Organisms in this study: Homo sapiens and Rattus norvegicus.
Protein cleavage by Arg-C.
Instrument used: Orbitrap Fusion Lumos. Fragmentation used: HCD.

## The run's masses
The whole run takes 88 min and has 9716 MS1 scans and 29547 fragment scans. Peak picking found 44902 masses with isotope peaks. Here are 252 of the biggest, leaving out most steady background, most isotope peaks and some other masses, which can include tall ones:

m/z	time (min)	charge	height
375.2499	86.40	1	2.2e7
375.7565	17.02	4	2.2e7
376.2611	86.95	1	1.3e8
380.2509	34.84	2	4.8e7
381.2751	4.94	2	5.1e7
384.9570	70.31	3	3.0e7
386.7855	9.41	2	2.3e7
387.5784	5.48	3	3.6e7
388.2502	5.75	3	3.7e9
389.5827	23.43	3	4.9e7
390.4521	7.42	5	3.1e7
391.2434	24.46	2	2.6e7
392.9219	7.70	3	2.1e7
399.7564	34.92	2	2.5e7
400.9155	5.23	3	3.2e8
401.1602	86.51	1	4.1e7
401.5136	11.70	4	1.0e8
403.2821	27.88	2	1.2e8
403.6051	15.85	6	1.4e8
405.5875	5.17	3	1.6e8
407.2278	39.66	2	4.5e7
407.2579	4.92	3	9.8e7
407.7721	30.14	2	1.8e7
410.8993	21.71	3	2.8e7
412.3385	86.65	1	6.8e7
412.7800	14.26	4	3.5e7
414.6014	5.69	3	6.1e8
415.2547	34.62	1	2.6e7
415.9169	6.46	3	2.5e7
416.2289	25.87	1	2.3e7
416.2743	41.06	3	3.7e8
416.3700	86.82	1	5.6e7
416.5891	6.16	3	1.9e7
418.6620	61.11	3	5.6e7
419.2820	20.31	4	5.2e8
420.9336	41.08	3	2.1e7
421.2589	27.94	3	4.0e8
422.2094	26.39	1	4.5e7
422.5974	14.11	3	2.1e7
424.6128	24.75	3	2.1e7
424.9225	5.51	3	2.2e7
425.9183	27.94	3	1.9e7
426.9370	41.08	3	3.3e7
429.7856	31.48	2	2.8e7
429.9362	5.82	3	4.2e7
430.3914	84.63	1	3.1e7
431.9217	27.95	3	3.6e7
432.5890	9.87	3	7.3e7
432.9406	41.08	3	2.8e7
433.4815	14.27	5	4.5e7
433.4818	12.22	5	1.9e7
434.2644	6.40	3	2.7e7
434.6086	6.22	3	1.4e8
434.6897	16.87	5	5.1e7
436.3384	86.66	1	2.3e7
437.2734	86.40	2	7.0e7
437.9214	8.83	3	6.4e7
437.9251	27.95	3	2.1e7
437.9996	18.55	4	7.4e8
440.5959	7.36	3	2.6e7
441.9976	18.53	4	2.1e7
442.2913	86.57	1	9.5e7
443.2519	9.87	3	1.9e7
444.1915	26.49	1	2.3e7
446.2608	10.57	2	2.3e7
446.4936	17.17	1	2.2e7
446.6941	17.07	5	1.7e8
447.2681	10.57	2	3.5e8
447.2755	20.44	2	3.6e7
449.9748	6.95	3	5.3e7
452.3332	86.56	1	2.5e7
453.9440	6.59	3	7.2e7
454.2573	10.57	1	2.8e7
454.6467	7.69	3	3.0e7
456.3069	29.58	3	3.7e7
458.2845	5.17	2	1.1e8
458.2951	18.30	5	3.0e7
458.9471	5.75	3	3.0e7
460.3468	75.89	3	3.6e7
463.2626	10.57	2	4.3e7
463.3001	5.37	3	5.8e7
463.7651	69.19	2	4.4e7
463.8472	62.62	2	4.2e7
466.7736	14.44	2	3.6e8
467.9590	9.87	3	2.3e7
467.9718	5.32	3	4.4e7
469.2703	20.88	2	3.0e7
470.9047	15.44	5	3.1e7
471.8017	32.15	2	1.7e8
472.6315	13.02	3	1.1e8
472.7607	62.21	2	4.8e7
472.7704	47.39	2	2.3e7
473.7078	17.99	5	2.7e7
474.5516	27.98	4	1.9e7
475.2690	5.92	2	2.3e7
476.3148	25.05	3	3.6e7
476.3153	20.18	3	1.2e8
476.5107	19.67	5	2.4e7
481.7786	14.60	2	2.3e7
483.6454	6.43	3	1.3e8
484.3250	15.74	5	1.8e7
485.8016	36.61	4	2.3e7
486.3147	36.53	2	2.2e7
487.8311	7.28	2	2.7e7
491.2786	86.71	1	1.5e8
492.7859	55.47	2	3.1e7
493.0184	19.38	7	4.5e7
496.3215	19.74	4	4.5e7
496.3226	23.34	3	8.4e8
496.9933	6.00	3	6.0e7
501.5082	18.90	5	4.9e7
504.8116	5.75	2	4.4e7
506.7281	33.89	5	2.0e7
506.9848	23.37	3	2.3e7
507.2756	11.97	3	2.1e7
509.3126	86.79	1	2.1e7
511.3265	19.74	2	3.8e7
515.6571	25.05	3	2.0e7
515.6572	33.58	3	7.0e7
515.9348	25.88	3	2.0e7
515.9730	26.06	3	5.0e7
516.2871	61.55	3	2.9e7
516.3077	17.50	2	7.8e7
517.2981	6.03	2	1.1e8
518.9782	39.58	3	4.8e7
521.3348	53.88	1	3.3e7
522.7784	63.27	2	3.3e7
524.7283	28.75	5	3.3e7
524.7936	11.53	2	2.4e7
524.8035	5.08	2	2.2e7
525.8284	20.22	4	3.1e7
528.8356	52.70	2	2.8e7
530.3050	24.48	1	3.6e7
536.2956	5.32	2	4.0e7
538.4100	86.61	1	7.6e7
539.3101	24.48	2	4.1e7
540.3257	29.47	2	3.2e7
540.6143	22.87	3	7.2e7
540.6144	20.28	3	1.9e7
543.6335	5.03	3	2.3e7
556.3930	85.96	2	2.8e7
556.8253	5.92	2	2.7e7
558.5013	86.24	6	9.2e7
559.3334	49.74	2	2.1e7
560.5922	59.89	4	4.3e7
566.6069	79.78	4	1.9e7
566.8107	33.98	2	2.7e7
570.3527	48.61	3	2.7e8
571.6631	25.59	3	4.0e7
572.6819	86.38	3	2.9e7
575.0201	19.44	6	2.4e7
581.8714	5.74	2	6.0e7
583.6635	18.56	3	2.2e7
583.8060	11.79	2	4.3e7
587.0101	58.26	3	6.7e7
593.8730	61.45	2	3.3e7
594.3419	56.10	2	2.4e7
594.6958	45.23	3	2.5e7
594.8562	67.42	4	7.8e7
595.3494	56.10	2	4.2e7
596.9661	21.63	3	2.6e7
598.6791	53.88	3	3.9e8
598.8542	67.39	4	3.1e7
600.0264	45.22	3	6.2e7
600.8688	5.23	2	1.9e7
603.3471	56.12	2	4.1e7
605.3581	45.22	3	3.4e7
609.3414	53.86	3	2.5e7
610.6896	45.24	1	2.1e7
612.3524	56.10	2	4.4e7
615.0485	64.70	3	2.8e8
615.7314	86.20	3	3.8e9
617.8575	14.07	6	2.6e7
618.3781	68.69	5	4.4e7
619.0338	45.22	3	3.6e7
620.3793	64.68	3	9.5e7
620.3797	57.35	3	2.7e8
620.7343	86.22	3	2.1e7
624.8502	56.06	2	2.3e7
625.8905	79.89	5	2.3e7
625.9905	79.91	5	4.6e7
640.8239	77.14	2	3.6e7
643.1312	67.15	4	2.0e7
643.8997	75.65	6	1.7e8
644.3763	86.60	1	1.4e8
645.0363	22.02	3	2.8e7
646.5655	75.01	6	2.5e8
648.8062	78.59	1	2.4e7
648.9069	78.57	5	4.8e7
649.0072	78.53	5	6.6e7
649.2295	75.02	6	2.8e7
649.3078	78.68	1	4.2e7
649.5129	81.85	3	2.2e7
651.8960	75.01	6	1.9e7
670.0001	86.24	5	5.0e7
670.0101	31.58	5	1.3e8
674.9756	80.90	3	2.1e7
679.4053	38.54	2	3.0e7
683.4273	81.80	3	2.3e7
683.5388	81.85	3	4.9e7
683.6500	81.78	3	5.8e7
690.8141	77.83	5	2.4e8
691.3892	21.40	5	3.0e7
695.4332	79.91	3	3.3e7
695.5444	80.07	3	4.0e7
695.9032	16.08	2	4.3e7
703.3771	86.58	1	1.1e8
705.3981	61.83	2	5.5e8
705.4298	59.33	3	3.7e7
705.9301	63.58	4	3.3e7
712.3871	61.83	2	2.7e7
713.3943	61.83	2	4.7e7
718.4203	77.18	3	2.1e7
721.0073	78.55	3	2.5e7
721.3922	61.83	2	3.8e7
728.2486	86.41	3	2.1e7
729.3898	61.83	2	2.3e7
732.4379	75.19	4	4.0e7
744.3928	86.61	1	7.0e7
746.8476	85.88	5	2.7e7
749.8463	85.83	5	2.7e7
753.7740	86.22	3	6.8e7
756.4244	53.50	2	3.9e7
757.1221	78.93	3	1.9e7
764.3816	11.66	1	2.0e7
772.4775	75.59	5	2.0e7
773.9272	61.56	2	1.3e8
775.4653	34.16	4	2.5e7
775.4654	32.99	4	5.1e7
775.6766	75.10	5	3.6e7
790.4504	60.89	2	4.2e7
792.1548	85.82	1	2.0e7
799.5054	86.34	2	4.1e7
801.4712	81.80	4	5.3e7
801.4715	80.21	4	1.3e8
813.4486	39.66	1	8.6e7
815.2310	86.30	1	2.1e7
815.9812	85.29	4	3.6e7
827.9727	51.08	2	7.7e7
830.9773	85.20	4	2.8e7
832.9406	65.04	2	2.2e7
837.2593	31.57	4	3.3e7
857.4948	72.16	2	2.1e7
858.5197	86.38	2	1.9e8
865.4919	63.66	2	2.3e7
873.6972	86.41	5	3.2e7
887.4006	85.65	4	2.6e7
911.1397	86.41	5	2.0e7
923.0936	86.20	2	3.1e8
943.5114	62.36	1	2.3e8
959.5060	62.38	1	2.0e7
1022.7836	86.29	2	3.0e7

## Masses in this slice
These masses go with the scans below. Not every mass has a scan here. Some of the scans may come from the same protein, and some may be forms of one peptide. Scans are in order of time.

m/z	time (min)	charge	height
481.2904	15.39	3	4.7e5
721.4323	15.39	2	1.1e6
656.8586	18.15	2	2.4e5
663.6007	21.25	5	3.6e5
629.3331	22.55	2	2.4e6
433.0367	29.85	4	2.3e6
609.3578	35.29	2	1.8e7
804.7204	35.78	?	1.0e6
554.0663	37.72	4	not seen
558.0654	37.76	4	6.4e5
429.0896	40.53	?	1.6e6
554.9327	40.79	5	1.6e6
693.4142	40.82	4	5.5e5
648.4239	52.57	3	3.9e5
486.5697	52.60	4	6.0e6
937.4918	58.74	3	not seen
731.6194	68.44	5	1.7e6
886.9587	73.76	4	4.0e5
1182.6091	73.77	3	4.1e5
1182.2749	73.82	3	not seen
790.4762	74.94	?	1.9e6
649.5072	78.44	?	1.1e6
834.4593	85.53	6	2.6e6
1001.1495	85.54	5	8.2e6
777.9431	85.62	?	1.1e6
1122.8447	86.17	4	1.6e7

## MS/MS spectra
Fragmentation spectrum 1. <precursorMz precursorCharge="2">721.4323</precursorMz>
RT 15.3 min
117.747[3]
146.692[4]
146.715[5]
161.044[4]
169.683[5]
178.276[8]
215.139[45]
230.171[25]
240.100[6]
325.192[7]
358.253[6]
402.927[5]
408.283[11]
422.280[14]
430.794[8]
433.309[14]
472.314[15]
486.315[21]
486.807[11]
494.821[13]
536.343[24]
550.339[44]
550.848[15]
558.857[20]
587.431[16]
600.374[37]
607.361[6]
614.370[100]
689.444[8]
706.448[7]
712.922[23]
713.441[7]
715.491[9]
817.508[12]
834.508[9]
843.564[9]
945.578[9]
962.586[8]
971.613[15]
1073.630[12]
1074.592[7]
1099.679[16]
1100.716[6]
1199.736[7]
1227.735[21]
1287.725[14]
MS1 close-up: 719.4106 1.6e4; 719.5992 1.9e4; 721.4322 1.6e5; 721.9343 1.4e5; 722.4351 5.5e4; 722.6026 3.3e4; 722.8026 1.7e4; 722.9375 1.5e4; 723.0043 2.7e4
Peak annotations: 215.139 -> y2 +PV | 587.431 -> b1 +(+229.16)-K(+229.16) | 715.491 -> b2 +Q | 843.564 -> b3 +Q | 971.613 -> b4 +Q | 486.315 -> b4 2+ | 1099.679 -> b5 +Q | 550.339 -> b5 2+ | 1227.735 -> b6 +Q | 614.370 -> b6 2+ | 325.192 -> y3-H2O | 1199.736 -> a6 | 712.922 -> precursor-NH3 2+ | 230.171 -> whole tag
Putative peptide: (+229.16)-K(+229.16)QQQQQPV (0.98)

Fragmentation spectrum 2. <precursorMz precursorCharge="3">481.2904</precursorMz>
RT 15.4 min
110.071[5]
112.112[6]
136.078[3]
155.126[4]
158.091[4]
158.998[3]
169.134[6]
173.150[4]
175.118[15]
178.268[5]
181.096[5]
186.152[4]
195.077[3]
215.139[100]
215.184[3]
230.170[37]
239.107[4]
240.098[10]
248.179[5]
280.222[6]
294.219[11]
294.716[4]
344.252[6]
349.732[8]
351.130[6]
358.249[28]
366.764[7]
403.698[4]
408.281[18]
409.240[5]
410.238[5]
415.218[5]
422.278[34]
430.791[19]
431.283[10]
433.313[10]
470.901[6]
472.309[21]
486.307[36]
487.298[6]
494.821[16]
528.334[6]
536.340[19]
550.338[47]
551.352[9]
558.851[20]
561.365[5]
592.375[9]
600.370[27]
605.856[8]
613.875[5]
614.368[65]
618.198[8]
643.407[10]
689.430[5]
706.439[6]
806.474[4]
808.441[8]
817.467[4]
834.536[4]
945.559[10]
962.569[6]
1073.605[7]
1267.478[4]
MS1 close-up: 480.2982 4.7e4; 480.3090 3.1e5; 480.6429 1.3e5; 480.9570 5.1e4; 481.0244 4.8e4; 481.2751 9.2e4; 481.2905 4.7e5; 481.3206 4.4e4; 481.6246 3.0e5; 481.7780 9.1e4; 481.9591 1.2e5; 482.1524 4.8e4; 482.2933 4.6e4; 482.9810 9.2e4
The same neutral mass as scan 1, in a different charge state and at about the same time. The peaks in common include that scan's b4 2+, b5 2+, b6 2+ and y2.
Peak annotations: 215.139 -> y2 +PV | 294.219 -> b1 2+ +(+229.16)-K(+229.16) | 358.249 -> b2 2+ +Q | 422.278 -> b3 2+ +Q | 486.307 -> b4 2+ +Q | 550.338 -> b5 2+ +Q | 614.368 -> b6 2+ +Q | 349.732 -> b2-NH3 2+ | 605.856 -> b6-NH3 2+ | 230.170 -> whole tag
Putative peptide: (+229.16)-K(+229.16)QQQQQPV (0.98)

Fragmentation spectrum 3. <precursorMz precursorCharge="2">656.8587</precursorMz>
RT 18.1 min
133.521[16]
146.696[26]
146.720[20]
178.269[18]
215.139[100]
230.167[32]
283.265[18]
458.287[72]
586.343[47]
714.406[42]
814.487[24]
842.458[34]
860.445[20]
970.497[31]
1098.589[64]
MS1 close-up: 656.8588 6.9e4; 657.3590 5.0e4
Compared with scan 1, the neutral mass is about 129.15 Da lighter. Shared peaks include scan 1's y2. Shifted by that mass: scan 1's b1 to 458.287, b2 to 586.343, b3 to 714.406, b4 to 842.458, b6 to 1098.589.
Peak annotations: 215.139 -> y2 +PV | 458.287 -> b1 +(+229.16)-K(+100.02) | 586.343 -> b2 +Q | 714.406 -> b3 +Q | 842.458 -> b4 +Q | 970.497 -> b5 +Q | 1098.589 -> b6 +Q
Putative peptide: (+229.16)-K(+100.02)QQQQQPV (0.90)

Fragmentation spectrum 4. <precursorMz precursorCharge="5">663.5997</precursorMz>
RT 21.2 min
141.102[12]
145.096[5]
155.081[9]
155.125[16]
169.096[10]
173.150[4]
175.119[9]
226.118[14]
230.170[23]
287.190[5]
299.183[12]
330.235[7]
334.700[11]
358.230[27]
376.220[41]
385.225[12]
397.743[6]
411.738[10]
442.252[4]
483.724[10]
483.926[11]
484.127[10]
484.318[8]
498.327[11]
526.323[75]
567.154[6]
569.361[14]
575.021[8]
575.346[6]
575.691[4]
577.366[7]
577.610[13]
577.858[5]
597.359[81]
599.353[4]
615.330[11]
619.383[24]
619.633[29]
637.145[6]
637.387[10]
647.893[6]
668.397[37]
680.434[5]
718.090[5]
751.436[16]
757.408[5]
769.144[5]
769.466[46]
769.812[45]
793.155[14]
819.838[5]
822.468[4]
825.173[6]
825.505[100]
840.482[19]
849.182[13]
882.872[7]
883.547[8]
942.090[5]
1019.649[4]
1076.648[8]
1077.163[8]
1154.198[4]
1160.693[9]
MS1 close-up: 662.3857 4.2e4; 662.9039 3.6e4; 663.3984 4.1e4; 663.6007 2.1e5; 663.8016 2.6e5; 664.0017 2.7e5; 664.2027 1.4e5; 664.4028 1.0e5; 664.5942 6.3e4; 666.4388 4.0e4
Peak annotations: 175.119 -> y1 +R | 615.330 -> y7 | 757.408 -> y9 +AA | 769.466 -> y17 3+ | 793.155 -> y18 3+ +A | 825.505 -> y19 3+ +P | 849.182 -> y20 3+ +A | 882.872 -> y21 3+ +T | 287.190 -> b1 +(+229.16)-G | 358.230 -> b2 +A | 526.323 -> b4 +PA | 597.359 -> b5 +A | 668.397 -> b6 +A | 840.482 -> b8 +TA | 942.090 -> y13-NH3 2+ | 751.436 -> b7-H2O | 822.468 -> b8-H2O | 330.235 -> a2 | 498.327 -> a4 | 569.361 -> a5 | 141.102 -> int(AP-CO) | 155.081 -> int(PG) | 169.096 -> int(AP) | 226.118 -> int(APG) | 230.170 -> whole tag
Putative peptide: (+229.16)-GAPAAATAPAPTAHK(+229.16)AK(+229.16)K(+229.16)AAPGAAGSR (0.90)

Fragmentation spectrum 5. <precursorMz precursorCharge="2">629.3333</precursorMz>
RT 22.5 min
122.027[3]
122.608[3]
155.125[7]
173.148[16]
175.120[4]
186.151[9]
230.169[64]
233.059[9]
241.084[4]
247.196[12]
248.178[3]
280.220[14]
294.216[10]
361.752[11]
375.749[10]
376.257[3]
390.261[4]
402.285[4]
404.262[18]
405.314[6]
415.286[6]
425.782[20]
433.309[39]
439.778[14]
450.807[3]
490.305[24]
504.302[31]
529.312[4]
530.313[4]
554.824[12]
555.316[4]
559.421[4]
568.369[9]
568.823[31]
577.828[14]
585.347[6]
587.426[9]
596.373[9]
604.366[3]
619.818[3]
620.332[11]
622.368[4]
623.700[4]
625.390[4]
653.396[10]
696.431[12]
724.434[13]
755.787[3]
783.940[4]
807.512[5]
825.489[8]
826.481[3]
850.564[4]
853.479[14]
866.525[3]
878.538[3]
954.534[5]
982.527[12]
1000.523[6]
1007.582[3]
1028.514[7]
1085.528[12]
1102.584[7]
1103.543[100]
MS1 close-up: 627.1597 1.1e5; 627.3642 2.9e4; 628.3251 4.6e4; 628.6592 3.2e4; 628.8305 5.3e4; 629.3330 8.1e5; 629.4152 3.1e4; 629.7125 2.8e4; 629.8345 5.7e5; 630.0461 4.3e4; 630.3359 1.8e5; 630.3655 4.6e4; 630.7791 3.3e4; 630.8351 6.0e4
Peak annotations: 122.027 -> y1 +C | 587.426 -> b1 +[+229.1629]-K[+229.1629] | 807.512 -> b3 +YG | 878.538 -> b4 +A | 439.778 -> b4 2+ | 1007.582 -> b5 +E | 504.302 -> b5 2+ | 568.823 -> b6 2+ +E | 233.059 -> y2-H2O | 620.332 -> precursor-H2O 2+ | 230.169 -> whole tag
Putative peptide: [+229.1629]-K[+229.1629]YGAEEC (0.90)

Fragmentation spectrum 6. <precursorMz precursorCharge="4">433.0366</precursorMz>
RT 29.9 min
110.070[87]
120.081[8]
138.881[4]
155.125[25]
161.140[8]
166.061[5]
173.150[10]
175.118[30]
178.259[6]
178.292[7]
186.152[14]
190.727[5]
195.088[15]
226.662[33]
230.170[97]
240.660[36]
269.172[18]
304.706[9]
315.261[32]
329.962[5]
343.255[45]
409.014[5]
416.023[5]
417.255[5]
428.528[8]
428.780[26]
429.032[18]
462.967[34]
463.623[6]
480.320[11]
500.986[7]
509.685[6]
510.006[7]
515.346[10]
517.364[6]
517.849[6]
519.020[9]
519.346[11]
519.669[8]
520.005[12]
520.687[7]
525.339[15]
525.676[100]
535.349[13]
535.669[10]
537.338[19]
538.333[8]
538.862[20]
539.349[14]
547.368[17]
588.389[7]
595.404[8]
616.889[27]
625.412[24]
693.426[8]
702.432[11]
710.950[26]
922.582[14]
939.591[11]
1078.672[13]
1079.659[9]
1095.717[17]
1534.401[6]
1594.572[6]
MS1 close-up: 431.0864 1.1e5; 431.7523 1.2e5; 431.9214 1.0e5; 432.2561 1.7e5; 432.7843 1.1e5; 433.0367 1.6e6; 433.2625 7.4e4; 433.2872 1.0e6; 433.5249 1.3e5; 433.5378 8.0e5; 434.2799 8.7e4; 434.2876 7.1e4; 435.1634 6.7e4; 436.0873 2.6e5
Peak annotations: 175.118 -> y1 +R | 547.368 -> y5 2+ | 625.412 -> y7 2+ +GV | 462.967 -> y8 3+ +H | 343.255 -> b1 +(+229.16)-I | 480.320 -> b2 +H | 240.660 -> b2 2+ | 537.338 -> b3 +G | 269.172 -> b3 2+ | 693.426 -> b5 +VG | 515.346 -> y2-NH3 | 538.862 -> y5-NH3 2+ | 588.389 -> y6-NH3 2+ | 315.261 -> a1 | 428.528 -> precursor-H2O 4+ | 428.780 -> precursor-NH3 4+ | 195.088 -> int(HG) | 110.070 -> immonium H | 120.081 -> immonium F | 230.170 -> whole tag | 429.032 -> precursor-NH3 4+ isotope
Putative peptide: (+229.16)-IHGVGFK(+229.16)K(+229.16)R (0.99)

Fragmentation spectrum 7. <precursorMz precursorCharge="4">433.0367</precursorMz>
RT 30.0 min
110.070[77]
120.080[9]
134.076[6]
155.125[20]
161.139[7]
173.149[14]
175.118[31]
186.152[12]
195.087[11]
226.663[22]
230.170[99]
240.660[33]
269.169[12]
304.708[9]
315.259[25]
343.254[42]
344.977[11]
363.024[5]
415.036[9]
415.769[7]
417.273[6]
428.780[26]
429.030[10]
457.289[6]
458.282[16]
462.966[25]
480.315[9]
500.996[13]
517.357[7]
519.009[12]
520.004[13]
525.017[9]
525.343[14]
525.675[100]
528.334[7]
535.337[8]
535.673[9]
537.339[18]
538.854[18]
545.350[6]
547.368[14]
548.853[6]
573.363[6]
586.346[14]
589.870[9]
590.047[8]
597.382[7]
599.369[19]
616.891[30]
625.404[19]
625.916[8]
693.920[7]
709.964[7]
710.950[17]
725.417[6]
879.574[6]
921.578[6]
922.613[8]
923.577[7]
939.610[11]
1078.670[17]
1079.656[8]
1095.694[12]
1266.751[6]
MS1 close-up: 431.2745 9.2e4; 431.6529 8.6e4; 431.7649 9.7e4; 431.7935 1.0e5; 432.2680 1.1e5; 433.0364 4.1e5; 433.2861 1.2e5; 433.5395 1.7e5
Same precursor as scan 6 and at about the same time. Recurring here: scan 6's b2, b2 2+, b3, b3 2+, y1, y5 2+, y7 2+ and y8 3+.
Peak annotations: 175.118 -> y1 +R | 547.368 -> y5 2+ | 625.404 -> y7 2+ +GV | 417.273 -> y7 3+ | 462.966 -> y8 3+ +H | 343.254 -> b1 +(+229.16)-I | 480.315 -> b2 +H | 240.660 -> b2 2+ | 537.339 -> b3 +G | 269.169 -> b3 2+ | 599.369 -> b7 2+ | 519.009 -> b8 3+ +K(+229.16) | 538.854 -> y5-NH3 2+ | 616.891 -> y7-NH3 2+ | 315.259 -> a1 | 428.780 -> precursor-NH3 4+ | 195.087 -> int(HG) | 110.070 -> immonium H | 120.080 -> immonium F | 230.170 -> whole tag | 429.030 -> precursor-NH3 4+ isotope
Putative peptide: (+229.16)-IHGVGFK(+229.16)K(+229.16)R (0.98)

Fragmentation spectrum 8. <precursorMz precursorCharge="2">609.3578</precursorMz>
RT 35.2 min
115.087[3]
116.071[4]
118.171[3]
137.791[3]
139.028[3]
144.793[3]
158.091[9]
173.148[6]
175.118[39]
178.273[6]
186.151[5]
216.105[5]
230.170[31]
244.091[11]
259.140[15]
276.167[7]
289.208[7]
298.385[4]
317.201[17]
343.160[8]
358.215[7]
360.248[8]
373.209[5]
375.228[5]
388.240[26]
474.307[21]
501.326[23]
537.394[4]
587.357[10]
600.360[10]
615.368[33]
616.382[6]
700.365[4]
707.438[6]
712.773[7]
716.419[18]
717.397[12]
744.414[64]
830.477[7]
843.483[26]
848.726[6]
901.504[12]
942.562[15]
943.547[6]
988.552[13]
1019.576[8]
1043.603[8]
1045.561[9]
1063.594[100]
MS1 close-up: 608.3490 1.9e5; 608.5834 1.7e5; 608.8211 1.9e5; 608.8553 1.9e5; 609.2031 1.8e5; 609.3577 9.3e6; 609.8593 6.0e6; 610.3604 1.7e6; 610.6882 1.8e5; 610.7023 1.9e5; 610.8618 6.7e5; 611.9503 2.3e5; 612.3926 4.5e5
Peak annotations: 175.118 -> y1 +R | 276.167 -> y2 +T | 474.307 -> y4 +VV | 717.397 -> y6 +NE | 830.477 -> y7 +I | 901.504 -> y8 +A | 317.201 -> b1 +(+229.16)-S | 388.240 -> b2 +A | 501.326 -> b3 +I | 615.368 -> b4 +N | 744.414 -> b5 +E | 843.483 -> b6 +V | 942.562 -> b7 +V | 1043.603 -> b8 +T | 158.091 -> y1-NH3 | 259.140 -> y2-NH3 | 358.215 -> y3-NH3 | 700.365 -> y6-NH3 | 289.208 -> a1 | 360.248 -> a2 | 716.419 -> a5 | 600.360 -> precursor-H2O 2+ | 343.160 -> int(NEV) | 230.170 -> whole tag
Putative peptide: (+229.16)-SAINEVVTR (0.99)

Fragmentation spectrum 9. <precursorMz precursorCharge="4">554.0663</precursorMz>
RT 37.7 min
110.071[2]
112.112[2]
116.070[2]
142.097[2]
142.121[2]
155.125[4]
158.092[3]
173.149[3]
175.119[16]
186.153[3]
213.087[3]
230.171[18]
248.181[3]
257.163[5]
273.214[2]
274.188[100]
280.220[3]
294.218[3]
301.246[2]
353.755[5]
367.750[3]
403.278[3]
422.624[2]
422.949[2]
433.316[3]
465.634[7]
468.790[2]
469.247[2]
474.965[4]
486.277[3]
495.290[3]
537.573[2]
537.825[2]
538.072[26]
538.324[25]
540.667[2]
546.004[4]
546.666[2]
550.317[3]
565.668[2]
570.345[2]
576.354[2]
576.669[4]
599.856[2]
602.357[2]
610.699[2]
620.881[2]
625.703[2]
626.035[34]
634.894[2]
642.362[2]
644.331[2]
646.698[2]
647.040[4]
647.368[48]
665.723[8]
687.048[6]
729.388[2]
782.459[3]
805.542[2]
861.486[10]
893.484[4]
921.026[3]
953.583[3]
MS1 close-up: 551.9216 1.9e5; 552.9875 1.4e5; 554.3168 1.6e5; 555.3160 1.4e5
Peak annotations: 175.119 -> y1 +R | 274.188 -> y2 +V | 644.331 -> y6 | 294.218 -> b1 2+ +(+229.16)-K(+229.16) | 367.750 -> b2 2+ +F | 805.542 -> b3 +A | 403.278 -> b3 2+ | 468.790 -> b4 2+ +M | 474.965 -> b6 3+ +K(+229.16)E | 576.669 -> b9 3+ +M(+15.99)GT | 647.368 -> b11 3+ +PD | 158.092 -> y1-NH3 | 257.163 -> y2-NH3 | 469.247 -> y4-NH3 | 213.087 -> int(PD) | 230.171 -> whole tag
Putative peptide: (+229.16)-K(+229.16)FAMK(+229.16)EM(+15.99)GTPDVR (0.90); alternatively (+229.16)-K(+229.16)FAM(+15.99)K(+229.16)EMGTPDVR (0.10)

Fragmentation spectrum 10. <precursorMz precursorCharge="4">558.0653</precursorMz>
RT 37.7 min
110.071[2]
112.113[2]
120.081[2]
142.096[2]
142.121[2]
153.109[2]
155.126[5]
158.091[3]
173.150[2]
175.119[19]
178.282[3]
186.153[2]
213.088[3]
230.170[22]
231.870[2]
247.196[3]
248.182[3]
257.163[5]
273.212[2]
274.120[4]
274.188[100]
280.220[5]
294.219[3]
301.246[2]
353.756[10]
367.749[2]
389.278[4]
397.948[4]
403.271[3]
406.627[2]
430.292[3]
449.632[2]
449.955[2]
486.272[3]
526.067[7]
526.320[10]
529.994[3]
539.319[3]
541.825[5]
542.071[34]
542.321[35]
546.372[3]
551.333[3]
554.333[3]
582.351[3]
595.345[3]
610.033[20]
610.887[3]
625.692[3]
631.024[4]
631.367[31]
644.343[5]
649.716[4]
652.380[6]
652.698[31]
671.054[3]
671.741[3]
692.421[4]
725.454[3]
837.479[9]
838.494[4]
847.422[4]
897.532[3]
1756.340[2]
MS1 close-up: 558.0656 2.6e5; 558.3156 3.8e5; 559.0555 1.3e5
Relative to scan 9, this peptide measures about 16.00 Da heavier. The peaks in common include that scan's b1 2+, b2 2+, b3 2+, y1, y2 and y6. Moved by the same mass, divided by the ion's charge: scan 9's b11 3+ to 652.698.
Peak annotations: 175.119 -> y1 +R | 274.188 -> y2 +V | 486.272 -> y4 +PD | 644.343 -> y6 +GT | 294.219 -> b1 2+ +(+229.16)-K(+229.16) | 367.749 -> b2 2+ +F | 403.271 -> b3 2+ +A | 652.698 -> b11 3+ | 158.091 -> y1-NH3 | 257.163 -> y2-NH3 | 120.081 -> immonium F | 230.170 -> whole tag
Putative peptide: (+229.16)-K(+229.16)FAM(+15.99)K(+229.16)EM(+15.99)GTPDVR (0.99)

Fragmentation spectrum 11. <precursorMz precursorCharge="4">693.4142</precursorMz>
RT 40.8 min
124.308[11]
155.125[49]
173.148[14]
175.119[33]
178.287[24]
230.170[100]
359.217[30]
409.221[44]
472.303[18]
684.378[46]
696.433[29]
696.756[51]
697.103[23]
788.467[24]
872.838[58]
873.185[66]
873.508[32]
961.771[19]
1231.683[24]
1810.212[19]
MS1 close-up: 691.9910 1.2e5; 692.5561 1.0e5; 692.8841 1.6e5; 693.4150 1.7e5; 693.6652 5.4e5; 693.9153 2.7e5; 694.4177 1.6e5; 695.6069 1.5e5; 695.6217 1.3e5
Peak annotations: 175.119 -> y1 +R | 409.221 -> y3 +AY | 696.433 -> y11 3+ | 359.217 -> b1 +(+229.16)-E | 472.303 -> b2 +L | 684.378 -> b4 +PD | 230.170 -> whole tag
Putative peptide: (+229.16)-ELPDSK(+229.16)K(+229.16)K(+229.16)IYQDAYR (0.85)

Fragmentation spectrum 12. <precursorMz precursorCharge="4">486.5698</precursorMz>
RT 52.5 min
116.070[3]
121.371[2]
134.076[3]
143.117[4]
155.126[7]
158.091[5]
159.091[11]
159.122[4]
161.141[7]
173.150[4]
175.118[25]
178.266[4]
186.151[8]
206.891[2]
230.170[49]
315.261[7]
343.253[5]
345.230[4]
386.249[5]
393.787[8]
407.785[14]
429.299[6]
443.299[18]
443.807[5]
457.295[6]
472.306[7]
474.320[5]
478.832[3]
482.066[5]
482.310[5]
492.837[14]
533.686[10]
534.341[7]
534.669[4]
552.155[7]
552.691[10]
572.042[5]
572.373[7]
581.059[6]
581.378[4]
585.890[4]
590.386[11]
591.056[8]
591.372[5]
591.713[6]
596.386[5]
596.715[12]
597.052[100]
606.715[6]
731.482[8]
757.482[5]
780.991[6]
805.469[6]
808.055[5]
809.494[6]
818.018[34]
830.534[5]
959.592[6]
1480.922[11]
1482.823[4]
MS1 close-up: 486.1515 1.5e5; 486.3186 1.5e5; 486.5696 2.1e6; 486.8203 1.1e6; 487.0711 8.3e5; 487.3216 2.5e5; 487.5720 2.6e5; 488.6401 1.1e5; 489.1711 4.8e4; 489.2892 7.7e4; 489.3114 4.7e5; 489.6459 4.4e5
Peak annotations: 175.118 -> y1 +R | 345.230 -> y3 +GI | 959.592 -> y6 +WAK(+229.16) | 534.341 -> y10 3+ | 343.253 -> b1 +(+229.16)-L | 457.295 -> b2 +N | 407.785 -> b3 2+ +K(+229.16) | 443.299 -> b4 2+ +A | 492.837 -> b5 2+ +V | 533.686 -> b8 3+ +WAK(+229.16) | 552.691 -> b9 3+ +G | 590.386 -> b10 3+ +I | 158.091 -> y1-NH3 | 315.261 -> a1 | 429.299 -> a2 | 482.066 -> precursor-H2O 4+ | 482.310 -> precursor-NH3 4+ | 159.091 -> immonium W | 230.170 -> whole tag
Putative peptide: (+229.16)-LNK(+229.16)AVWAK(+229.16)GIR (0.99)

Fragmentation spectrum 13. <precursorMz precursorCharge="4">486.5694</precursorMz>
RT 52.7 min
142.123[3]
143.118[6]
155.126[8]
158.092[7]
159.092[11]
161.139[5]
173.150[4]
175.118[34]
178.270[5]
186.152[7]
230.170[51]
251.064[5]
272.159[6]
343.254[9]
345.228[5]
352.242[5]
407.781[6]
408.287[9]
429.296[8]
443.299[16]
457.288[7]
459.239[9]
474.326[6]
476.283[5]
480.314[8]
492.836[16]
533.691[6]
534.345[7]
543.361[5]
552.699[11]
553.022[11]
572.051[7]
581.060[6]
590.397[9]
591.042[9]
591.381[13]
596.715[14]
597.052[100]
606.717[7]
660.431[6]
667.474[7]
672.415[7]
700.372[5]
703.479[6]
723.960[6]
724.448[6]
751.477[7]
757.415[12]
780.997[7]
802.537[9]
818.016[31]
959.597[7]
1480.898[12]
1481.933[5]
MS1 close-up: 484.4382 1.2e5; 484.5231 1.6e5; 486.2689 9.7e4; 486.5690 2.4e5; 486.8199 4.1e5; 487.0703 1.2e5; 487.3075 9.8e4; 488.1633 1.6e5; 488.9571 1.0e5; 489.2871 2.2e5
The same precursor as scan 12 and at about the same time. Recurring here: that scan's b5 2+, b8 3+, b9 3+, b10 3+, y1, y3, y6 and y10 3+.
Peak annotations: 175.118 -> y1 +R | 345.228 -> y3 +GI | 959.597 -> y6 +WAK(+229.16) | 534.345 -> y10 3+ | 343.254 -> b1 +(+229.16)-L | 407.781 -> b3 2+ +NK(+229.16) | 443.299 -> b4 2+ +A | 492.836 -> b5 2+ +V | 533.691 -> b8 3+ +WAK(+229.16) | 552.699 -> b9 3+ +G | 590.397 -> b10 3+ +I | 158.092 -> y1-NH3 | 429.296 -> a2 | 159.092 -> immonium W | 230.170 -> whole tag
Putative peptide: (+229.16)-LNK(+229.16)AVWAK(+229.16)GIR (0.98)

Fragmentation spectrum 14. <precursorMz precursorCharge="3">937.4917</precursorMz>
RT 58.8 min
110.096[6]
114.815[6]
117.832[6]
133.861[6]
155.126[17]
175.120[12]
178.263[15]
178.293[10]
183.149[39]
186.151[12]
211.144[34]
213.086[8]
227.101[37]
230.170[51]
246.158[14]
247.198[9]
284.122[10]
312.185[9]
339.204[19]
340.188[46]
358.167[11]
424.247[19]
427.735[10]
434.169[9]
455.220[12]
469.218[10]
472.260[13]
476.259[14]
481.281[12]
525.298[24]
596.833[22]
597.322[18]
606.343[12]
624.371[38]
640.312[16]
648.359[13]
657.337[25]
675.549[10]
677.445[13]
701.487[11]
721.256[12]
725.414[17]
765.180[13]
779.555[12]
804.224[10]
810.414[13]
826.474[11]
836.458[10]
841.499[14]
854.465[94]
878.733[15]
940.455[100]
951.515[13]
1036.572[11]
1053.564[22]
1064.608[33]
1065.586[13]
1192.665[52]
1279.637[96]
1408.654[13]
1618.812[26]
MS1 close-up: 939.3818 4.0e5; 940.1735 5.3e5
Peak annotations: 175.120 -> y1 +R | 246.158 -> y2 +A | 472.260 -> y4 +PE | 657.337 -> y6 +GQ | 940.455 -> y9 +PGE | 1279.637 -> y12 +PEL | 640.312 -> y12 2+ | 1408.654 -> y13 +E | 1618.812 -> y15 +PL | 424.247 -> b2 +(+229.16)-GH | 525.298 -> b3 +T | 624.371 -> b4 +V | 725.414 -> b5 +T | 854.465 -> b6 +E | 427.735 -> b6 2+ | 951.515 -> b7 +P | 476.259 -> b7 2+ | 1064.608 -> b8 +I | 1192.665 -> b9 +Q | 596.833 -> b9 2+ | 358.167 -> y3-NH3 | 455.220 -> y4-NH3 | 836.458 -> b6-H2O | 826.474 -> a6 | 183.149 -> int(PI-CO) | 211.144 -> int(PI) | 339.204 -> int(PIQ) | 340.188 -> int(EPI) | 230.170 -> whole tag
Putative peptide: (+229.16)-GHTVTEPIQPLEPELPGEGQPEAR (0.99)

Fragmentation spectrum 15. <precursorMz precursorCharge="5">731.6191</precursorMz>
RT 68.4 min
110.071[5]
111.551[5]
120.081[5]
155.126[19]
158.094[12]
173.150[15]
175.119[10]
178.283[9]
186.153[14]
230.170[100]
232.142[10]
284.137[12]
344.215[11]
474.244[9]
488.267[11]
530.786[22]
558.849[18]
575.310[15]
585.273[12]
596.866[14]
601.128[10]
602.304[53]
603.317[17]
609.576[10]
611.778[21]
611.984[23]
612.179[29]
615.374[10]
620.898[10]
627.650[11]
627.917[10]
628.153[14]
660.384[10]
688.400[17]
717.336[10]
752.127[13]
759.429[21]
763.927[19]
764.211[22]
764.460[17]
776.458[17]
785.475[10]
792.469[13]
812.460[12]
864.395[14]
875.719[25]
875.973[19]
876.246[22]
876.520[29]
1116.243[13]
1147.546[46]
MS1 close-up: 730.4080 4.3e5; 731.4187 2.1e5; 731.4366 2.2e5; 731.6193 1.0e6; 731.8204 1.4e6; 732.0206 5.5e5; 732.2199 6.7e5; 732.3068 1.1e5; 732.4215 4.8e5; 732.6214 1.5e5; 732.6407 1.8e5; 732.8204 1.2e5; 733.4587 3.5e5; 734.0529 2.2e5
Peak annotations: 175.119 -> y1 +R | 232.142 -> y2 +G | 474.244 -> y4 +QN | 602.304 -> y5 +Q | 717.336 -> y6 +D | 864.395 -> y7 +F | 1147.546 -> y9 +PW | 344.215 -> b1 +(+229.16)-N | 488.267 -> b3 +GS | 575.310 -> b4 +S | 759.429 -> b6 +LA | 558.849 -> b7 2+ +K(+229.16) | 615.374 -> b8 2+ +I | 158.094 -> y1-NH3 | 585.273 -> y5-NH3 | 688.400 -> b9-NH3 2+ | 120.081 -> immonium F | 230.170 -> whole tag
Putative peptide: (+229.16)-NGSSLAK(+229.16)IYTEAK(+229.16)K(+229.16)VPWFDQQNGR (0.99)

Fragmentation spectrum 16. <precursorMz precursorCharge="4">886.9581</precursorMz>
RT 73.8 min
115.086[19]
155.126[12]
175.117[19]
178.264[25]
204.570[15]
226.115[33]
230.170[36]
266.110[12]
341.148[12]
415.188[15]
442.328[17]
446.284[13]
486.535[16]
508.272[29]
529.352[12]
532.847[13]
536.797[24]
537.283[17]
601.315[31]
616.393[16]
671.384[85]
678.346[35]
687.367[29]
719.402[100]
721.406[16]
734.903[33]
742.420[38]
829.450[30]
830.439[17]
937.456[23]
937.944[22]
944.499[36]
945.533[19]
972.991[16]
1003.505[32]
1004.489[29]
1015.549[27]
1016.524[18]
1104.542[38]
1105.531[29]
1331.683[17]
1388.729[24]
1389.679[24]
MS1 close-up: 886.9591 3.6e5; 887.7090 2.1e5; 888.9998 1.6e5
Peak annotations: 175.117 -> y1 +R | 671.384 -> y6 | 742.420 -> y7 +A | 829.450 -> y8 +S | 1003.505 -> y10 +CA | 1104.542 -> y11 +T | 1331.683 -> y14 +GGL | 937.456 -> y20 2+ | 972.991 -> y21 2+ +A | 442.328 -> b2 +[+229.1629]-VL | 529.352 -> b3 +S | 616.393 -> b4 +S | 719.402 -> b5 +C | 944.499 -> b7 +PQ | 1015.549 -> b8 +A | 230.170 -> whole tag
Putative peptide: [+229.1629]-VLSSCPQAGEATLLAPSTEAGGGLTCASAPQGTLR at M+1 (0.90)

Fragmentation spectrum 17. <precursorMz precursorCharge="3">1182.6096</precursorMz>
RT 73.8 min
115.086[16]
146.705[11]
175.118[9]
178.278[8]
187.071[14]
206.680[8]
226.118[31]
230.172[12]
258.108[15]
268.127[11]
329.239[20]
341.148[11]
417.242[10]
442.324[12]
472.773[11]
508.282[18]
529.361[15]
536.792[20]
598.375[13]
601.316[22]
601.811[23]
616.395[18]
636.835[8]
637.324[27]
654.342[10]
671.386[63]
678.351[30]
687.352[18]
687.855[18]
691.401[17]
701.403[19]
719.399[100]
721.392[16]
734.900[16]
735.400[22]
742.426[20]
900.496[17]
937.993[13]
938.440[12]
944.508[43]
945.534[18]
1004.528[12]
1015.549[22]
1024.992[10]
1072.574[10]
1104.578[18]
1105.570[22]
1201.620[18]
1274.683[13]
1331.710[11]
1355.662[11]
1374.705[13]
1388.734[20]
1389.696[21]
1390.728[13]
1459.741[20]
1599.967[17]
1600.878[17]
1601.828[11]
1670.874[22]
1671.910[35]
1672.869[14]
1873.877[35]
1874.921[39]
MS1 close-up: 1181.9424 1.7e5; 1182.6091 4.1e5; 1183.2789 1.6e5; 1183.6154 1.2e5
Peak annotations: 175.118 -> y1 +R | 671.386 -> y6 | 742.426 -> y7 +A | 900.496 -> y9 +AS | 1459.741 -> y16 | 1873.877 -> y20 | 329.239 -> b1 +[+229.1629]-V | 442.324 -> b2 +L | 529.361 -> b3 +S | 616.395 -> b4 +S | 719.399 -> b5 +C | 944.508 -> b7 +PQ | 1015.549 -> b8 +A | 1072.574 -> b9 +G | 1201.620 -> b10 +E | 1670.874 -> b15 | 598.375 -> b4-H2O | 1355.662 -> b12-H2O | 691.401 -> a5 | 258.108 -> int(AGE) | 230.172 -> whole tag
Putative peptide: [+229.1629]-VLSSCPQAGEATLLAPSTEAGGGLTCASAPQGTLR at M+2 (0.90)

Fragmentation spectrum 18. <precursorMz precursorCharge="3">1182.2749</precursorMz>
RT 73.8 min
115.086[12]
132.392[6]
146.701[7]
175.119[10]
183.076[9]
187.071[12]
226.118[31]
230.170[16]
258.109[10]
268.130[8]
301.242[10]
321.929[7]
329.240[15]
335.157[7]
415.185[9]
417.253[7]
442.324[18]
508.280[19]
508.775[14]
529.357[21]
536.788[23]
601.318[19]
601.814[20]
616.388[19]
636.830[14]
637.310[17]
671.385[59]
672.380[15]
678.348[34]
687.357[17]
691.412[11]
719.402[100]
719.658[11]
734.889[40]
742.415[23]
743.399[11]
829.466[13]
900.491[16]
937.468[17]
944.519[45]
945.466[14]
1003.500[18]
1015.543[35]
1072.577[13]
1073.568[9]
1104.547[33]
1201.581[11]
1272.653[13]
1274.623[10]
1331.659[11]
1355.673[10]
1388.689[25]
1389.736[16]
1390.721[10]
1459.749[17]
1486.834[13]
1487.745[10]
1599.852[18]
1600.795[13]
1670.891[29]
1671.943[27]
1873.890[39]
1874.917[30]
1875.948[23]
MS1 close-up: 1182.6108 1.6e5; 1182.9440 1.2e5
Peak annotations: 175.119 -> y1 +R | 671.385 -> y6 | 742.415 -> y7 +A | 829.466 -> y8 +S | 900.491 -> y9 +A | 1003.500 -> y10 +C | 1104.547 -> y11 +T | 1331.659 -> y14 +GGL | 1388.689 -> y15 +G | 1459.749 -> y16 +A | 1873.890 -> y20 | 937.468 -> y20 2+ | 329.240 -> b1 +[+229.1629]-V | 442.324 -> b2 +L | 529.357 -> b3 +S | 616.388 -> b4 +S | 719.402 -> b5 +C | 944.519 -> b7 +PQ | 1015.543 -> b8 +A | 1072.577 -> b9 +G | 1272.653 -> b11 +EA | 1599.852 -> b14 +TLL | 1670.891 -> b15 +A | 1355.673 -> b12-H2O | 301.242 -> a1 | 187.071 -> int(GE) | 226.118 -> int(PQ) | 258.109 -> int(AGE) | 415.185 -> int(PSTE) | 230.170 -> whole tag
Putative peptide: [+229.1629]-VLSSCPQAGEATLLAPSTEAGGGLTCASAPQGTLR at M+1 (0.90)

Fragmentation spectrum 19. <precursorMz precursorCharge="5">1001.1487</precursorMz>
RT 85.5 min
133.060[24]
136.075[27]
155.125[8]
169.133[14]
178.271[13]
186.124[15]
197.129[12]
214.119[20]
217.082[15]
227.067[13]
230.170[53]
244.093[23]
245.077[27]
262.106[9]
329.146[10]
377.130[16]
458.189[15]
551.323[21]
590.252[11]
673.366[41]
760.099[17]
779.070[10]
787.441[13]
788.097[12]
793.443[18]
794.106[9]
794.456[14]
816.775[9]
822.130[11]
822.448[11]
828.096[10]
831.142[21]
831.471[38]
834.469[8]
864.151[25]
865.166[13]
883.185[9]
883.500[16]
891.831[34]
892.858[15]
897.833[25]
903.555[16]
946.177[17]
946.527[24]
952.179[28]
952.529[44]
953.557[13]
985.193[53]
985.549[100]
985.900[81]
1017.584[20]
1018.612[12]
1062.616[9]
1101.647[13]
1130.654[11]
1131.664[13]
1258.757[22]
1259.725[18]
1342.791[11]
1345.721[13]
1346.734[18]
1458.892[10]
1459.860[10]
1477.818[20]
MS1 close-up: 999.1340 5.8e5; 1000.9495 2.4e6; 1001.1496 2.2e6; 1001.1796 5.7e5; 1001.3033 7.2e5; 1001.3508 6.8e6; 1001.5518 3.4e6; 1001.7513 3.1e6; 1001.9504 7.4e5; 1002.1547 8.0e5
Peak annotations: 133.060 -> y1 +N | 262.106 -> y2 +E | 377.130 -> y3 +D | 590.252 -> y5 +NV | 1101.647 -> b5 | 551.323 -> b5 2+ | 1345.721 -> b7 +ED | 673.366 -> b7 2+ | 793.443 -> b14 3+ | 831.142 -> b15 3+ +L | 864.151 -> b16 3+ +V | 897.833 -> b17 3+ +T | 952.179 -> b18 3+ +Y | 985.193 -> b19 3+ +V | 1017.584 -> b20 3+ +P | 244.093 -> y2-H2O | 245.077 -> y2-NH3 | 458.189 -> y4-H2O | 329.146 -> int(NVD) | 903.555 -> int(PVTTFK(+229.16)) | 136.075 -> immonium Y | 230.170 -> whole tag | 831.471 -> b15 3+ isotope | 1346.734 -> b7 isotope
Putative peptide: (+229.16)-K(+229.16)RNEDEDSPNK(+229.16)LYTLVTYVPVTTFK(+229.16)NLQTVNVDEN at M+1 (0.45); alternatively (+229.16)-K(+229.16)RNEDEDSPN(+0.98)K(+229.16)LYTLVTYVPVTTFK(+229.16)NLQTVNVDEN (0.40)

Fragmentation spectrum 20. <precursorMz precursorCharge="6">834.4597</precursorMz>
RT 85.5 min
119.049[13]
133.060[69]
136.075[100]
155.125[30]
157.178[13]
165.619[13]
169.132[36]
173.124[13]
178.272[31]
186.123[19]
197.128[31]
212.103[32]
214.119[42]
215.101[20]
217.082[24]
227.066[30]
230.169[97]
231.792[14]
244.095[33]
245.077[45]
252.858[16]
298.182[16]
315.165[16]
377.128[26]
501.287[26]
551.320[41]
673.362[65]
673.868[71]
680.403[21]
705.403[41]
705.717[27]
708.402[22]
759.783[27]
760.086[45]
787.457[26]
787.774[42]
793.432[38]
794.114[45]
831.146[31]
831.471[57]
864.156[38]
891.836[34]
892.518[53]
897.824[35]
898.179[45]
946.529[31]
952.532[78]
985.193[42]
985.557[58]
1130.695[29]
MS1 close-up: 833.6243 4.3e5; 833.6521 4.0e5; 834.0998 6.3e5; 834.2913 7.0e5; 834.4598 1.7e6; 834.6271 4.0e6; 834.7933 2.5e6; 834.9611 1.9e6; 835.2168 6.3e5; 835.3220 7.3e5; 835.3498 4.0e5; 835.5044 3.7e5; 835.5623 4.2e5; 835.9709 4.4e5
Peak annotations: 133.060 -> y1 +N | 377.128 -> y3 +DE | 551.320 -> b5 2+ | 673.362 -> b7 2+ +ED | 705.403 -> b12 3+ | 793.432 -> b14 3+ +YT | 831.146 -> b15 3+ +L | 864.156 -> b16 3+ +V | 897.824 -> b17 3+ +T | 244.095 -> y2-H2O | 245.077 -> y2-NH3 | 315.165 -> int(TVN) | 136.075 -> immonium Y | 230.169 -> whole tag | 673.868 -> b7 2+ isotope
Putative peptide: (+229.16)-K(+229.16)RNEDEDSPNK(+229.16)LYTLVTYVPVTTFK(+229.16)NLQTVNVDEN at M+1 (0.85)

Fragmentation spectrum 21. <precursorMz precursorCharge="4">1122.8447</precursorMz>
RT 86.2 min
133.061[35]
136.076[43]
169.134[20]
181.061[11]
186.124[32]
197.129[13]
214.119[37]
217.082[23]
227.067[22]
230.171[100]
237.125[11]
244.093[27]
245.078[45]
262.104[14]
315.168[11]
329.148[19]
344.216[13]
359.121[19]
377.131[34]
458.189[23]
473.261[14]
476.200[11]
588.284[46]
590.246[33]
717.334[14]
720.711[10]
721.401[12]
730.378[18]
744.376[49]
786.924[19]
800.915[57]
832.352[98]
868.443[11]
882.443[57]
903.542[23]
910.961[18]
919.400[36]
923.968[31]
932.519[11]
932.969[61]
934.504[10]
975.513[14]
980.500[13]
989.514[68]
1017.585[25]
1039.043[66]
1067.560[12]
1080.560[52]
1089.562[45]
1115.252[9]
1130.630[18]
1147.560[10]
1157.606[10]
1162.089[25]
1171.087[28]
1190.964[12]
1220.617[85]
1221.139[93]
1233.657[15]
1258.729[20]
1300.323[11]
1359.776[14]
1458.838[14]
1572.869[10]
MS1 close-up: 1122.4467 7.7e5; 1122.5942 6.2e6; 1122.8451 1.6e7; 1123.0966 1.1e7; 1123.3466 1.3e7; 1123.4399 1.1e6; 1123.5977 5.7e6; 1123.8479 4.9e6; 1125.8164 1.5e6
Peak annotations: 133.061 -> y1 +N | 262.104 -> y2 +E | 377.131 -> y3 +D | 476.200 -> y4 +V | 590.246 -> y5 +N | 344.216 -> b1 +(+229.16)-N | 473.261 -> b2 +E | 588.284 -> b3 +D | 717.334 -> b4 +E | 832.352 -> b5 +D | 919.400 -> b6 +S | 744.376 -> b9 2+ +PNK(+229.16) | 800.915 -> b10 2+ +L | 882.443 -> b11 2+ +Y | 932.969 -> b12 2+ +T | 989.514 -> b13 2+ +L | 1039.043 -> b14 2+ +V | 1089.562 -> b15 2+ +T | 1171.087 -> b16 2+ +Y | 1220.617 -> b17 2+ +V | 244.093 -> y2-H2O | 245.078 -> y2-NH3 | 359.121 -> y3-H2O | 458.189 -> y4-H2O | 923.968 -> b12-H2O 2+ | 980.500 -> b13-H2O 2+ | 1080.560 -> b15-H2O 2+ | 1162.089 -> b16-H2O 2+ | 169.134 -> int(VP-CO) | 186.124 -> int(VN-CO) | 197.129 -> int(VP) | 214.119 -> int(VN) | 315.168 -> int(TVN) | 329.148 -> int(NVD) | 136.076 -> immonium Y | 230.171 -> whole tag
Putative peptide: (+229.16)-NEDEDSPNK(+229.16)LYTLVTYVPVTTFK(+229.16)NLQTVNVDEN at M+1 (0.98)

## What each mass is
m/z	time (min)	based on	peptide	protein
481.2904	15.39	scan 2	(+229.16)-K(+229.16)QQQQQPV	POLR1G
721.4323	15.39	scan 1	(+229.16)-K(+229.16)QQQQQPV	POLR1G
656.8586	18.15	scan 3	(+229.16)-K(+100.02)QQQQQPV	POLR1G
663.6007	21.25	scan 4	(+229.16)-GAPAAATAPAPTAHK(+229.16)AK(+229.16)K(+229.16)AAPGAAGSR	H1-10
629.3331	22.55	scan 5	[+229.1629]-K[+229.1629]YGAEEC	TFAM
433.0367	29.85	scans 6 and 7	(+229.16)-IHGVGFK(+229.16)K(+229.16)R	RPL31
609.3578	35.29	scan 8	(+229.16)-SAINEVVTR	RPL31
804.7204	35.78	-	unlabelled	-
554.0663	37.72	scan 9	(+229.16)-K(+229.16)FAMK(+229.16)EM(+15.99)GTPDVR (site uncertain)	RPL31
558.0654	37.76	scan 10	(+229.16)-K(+229.16)FAM(+15.99)K(+229.16)EM(+15.99)GTPDVR	RPL31
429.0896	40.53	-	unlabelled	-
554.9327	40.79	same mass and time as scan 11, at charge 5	(+229.16)-ELPDSK(+229.16)K(+229.16)K(+229.16)IYQDAYR	TFAM
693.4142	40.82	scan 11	(+229.16)-ELPDSK(+229.16)K(+229.16)K(+229.16)IYQDAYR	TFAM
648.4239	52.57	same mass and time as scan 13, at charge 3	(+229.16)-LNK(+229.16)AVWAK(+229.16)GIR	RPL31
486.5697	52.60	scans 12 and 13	(+229.16)-LNK(+229.16)AVWAK(+229.16)GIR	RPL31
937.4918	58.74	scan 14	(+229.16)-GHTVTEPIQPLEPELPGEGQPEAR	POLR1G
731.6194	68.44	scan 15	(+229.16)-NGSSLAK(+229.16)IYTEAK(+229.16)K(+229.16)VPWFDQQNGR	H1-10
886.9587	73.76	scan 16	[+229.1629]-VLSSCPQAGEATLLAPSTEAGGGLTCASAPQGTLR at M+1	POLR1G
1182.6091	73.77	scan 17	[+229.1629]-VLSSCPQAGEATLLAPSTEAGGGLTCASAPQGTLR at M+2	POLR1G
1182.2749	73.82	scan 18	[+229.1629]-VLSSCPQAGEATLLAPSTEAGGGLTCASAPQGTLR at M+1	POLR1G
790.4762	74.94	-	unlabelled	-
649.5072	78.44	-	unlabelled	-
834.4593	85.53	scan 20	(+229.16)-K(+229.16)RNEDEDSPNK(+229.16)LYTLVTYVPVTTFK(+229.16)NLQTVNVDEN at M+1	RPL31
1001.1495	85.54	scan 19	(+229.16)-K(+229.16)RNEDEDSPNK(+229.16)LYTLVTYVPVTTFK(+229.16)NLQTVNVDEN at M+1 (uncertain)	RPL31
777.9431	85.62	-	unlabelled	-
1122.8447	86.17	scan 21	(+229.16)-NEDEDSPNK(+229.16)LYTLVTYVPVTTFK(+229.16)NLQTVNVDEN at M+1	RPL31

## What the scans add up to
- Scans 1, 2, 3, 14, 16, 17 and 18: 3 peptides of DNA-directed RNA polymerase I subunit RPA34 (POLR1G, O15446, Homo sapiens). These scans cover residues 82-116, 431-454 and 503-510 of its 510 residues.
- Scans 4 and 15: 2 peptides of Histone H1.10 (H1-10, Q92522, Homo sapiens). These scans cover residues 63-86 and 129-155 of its 213 residues.
- Scans 5 and 11: 2 peptides of Transcription factor A, mitochondrial (TFAM, Q00059, Homo sapiens). These scans cover residues 90-104 and 240-246 of its 246 residues.
- Scans 6, 7, 8, 9, 10, 12, 13, 19, 20 and 21: 6 peptides of Large ribosomal subunit protein eL31 (RPL31, P62899, Homo sapiens). These scans cover residues 15-23, 33-41, 51-63, 68-78 and 91-125 of its 125 residues.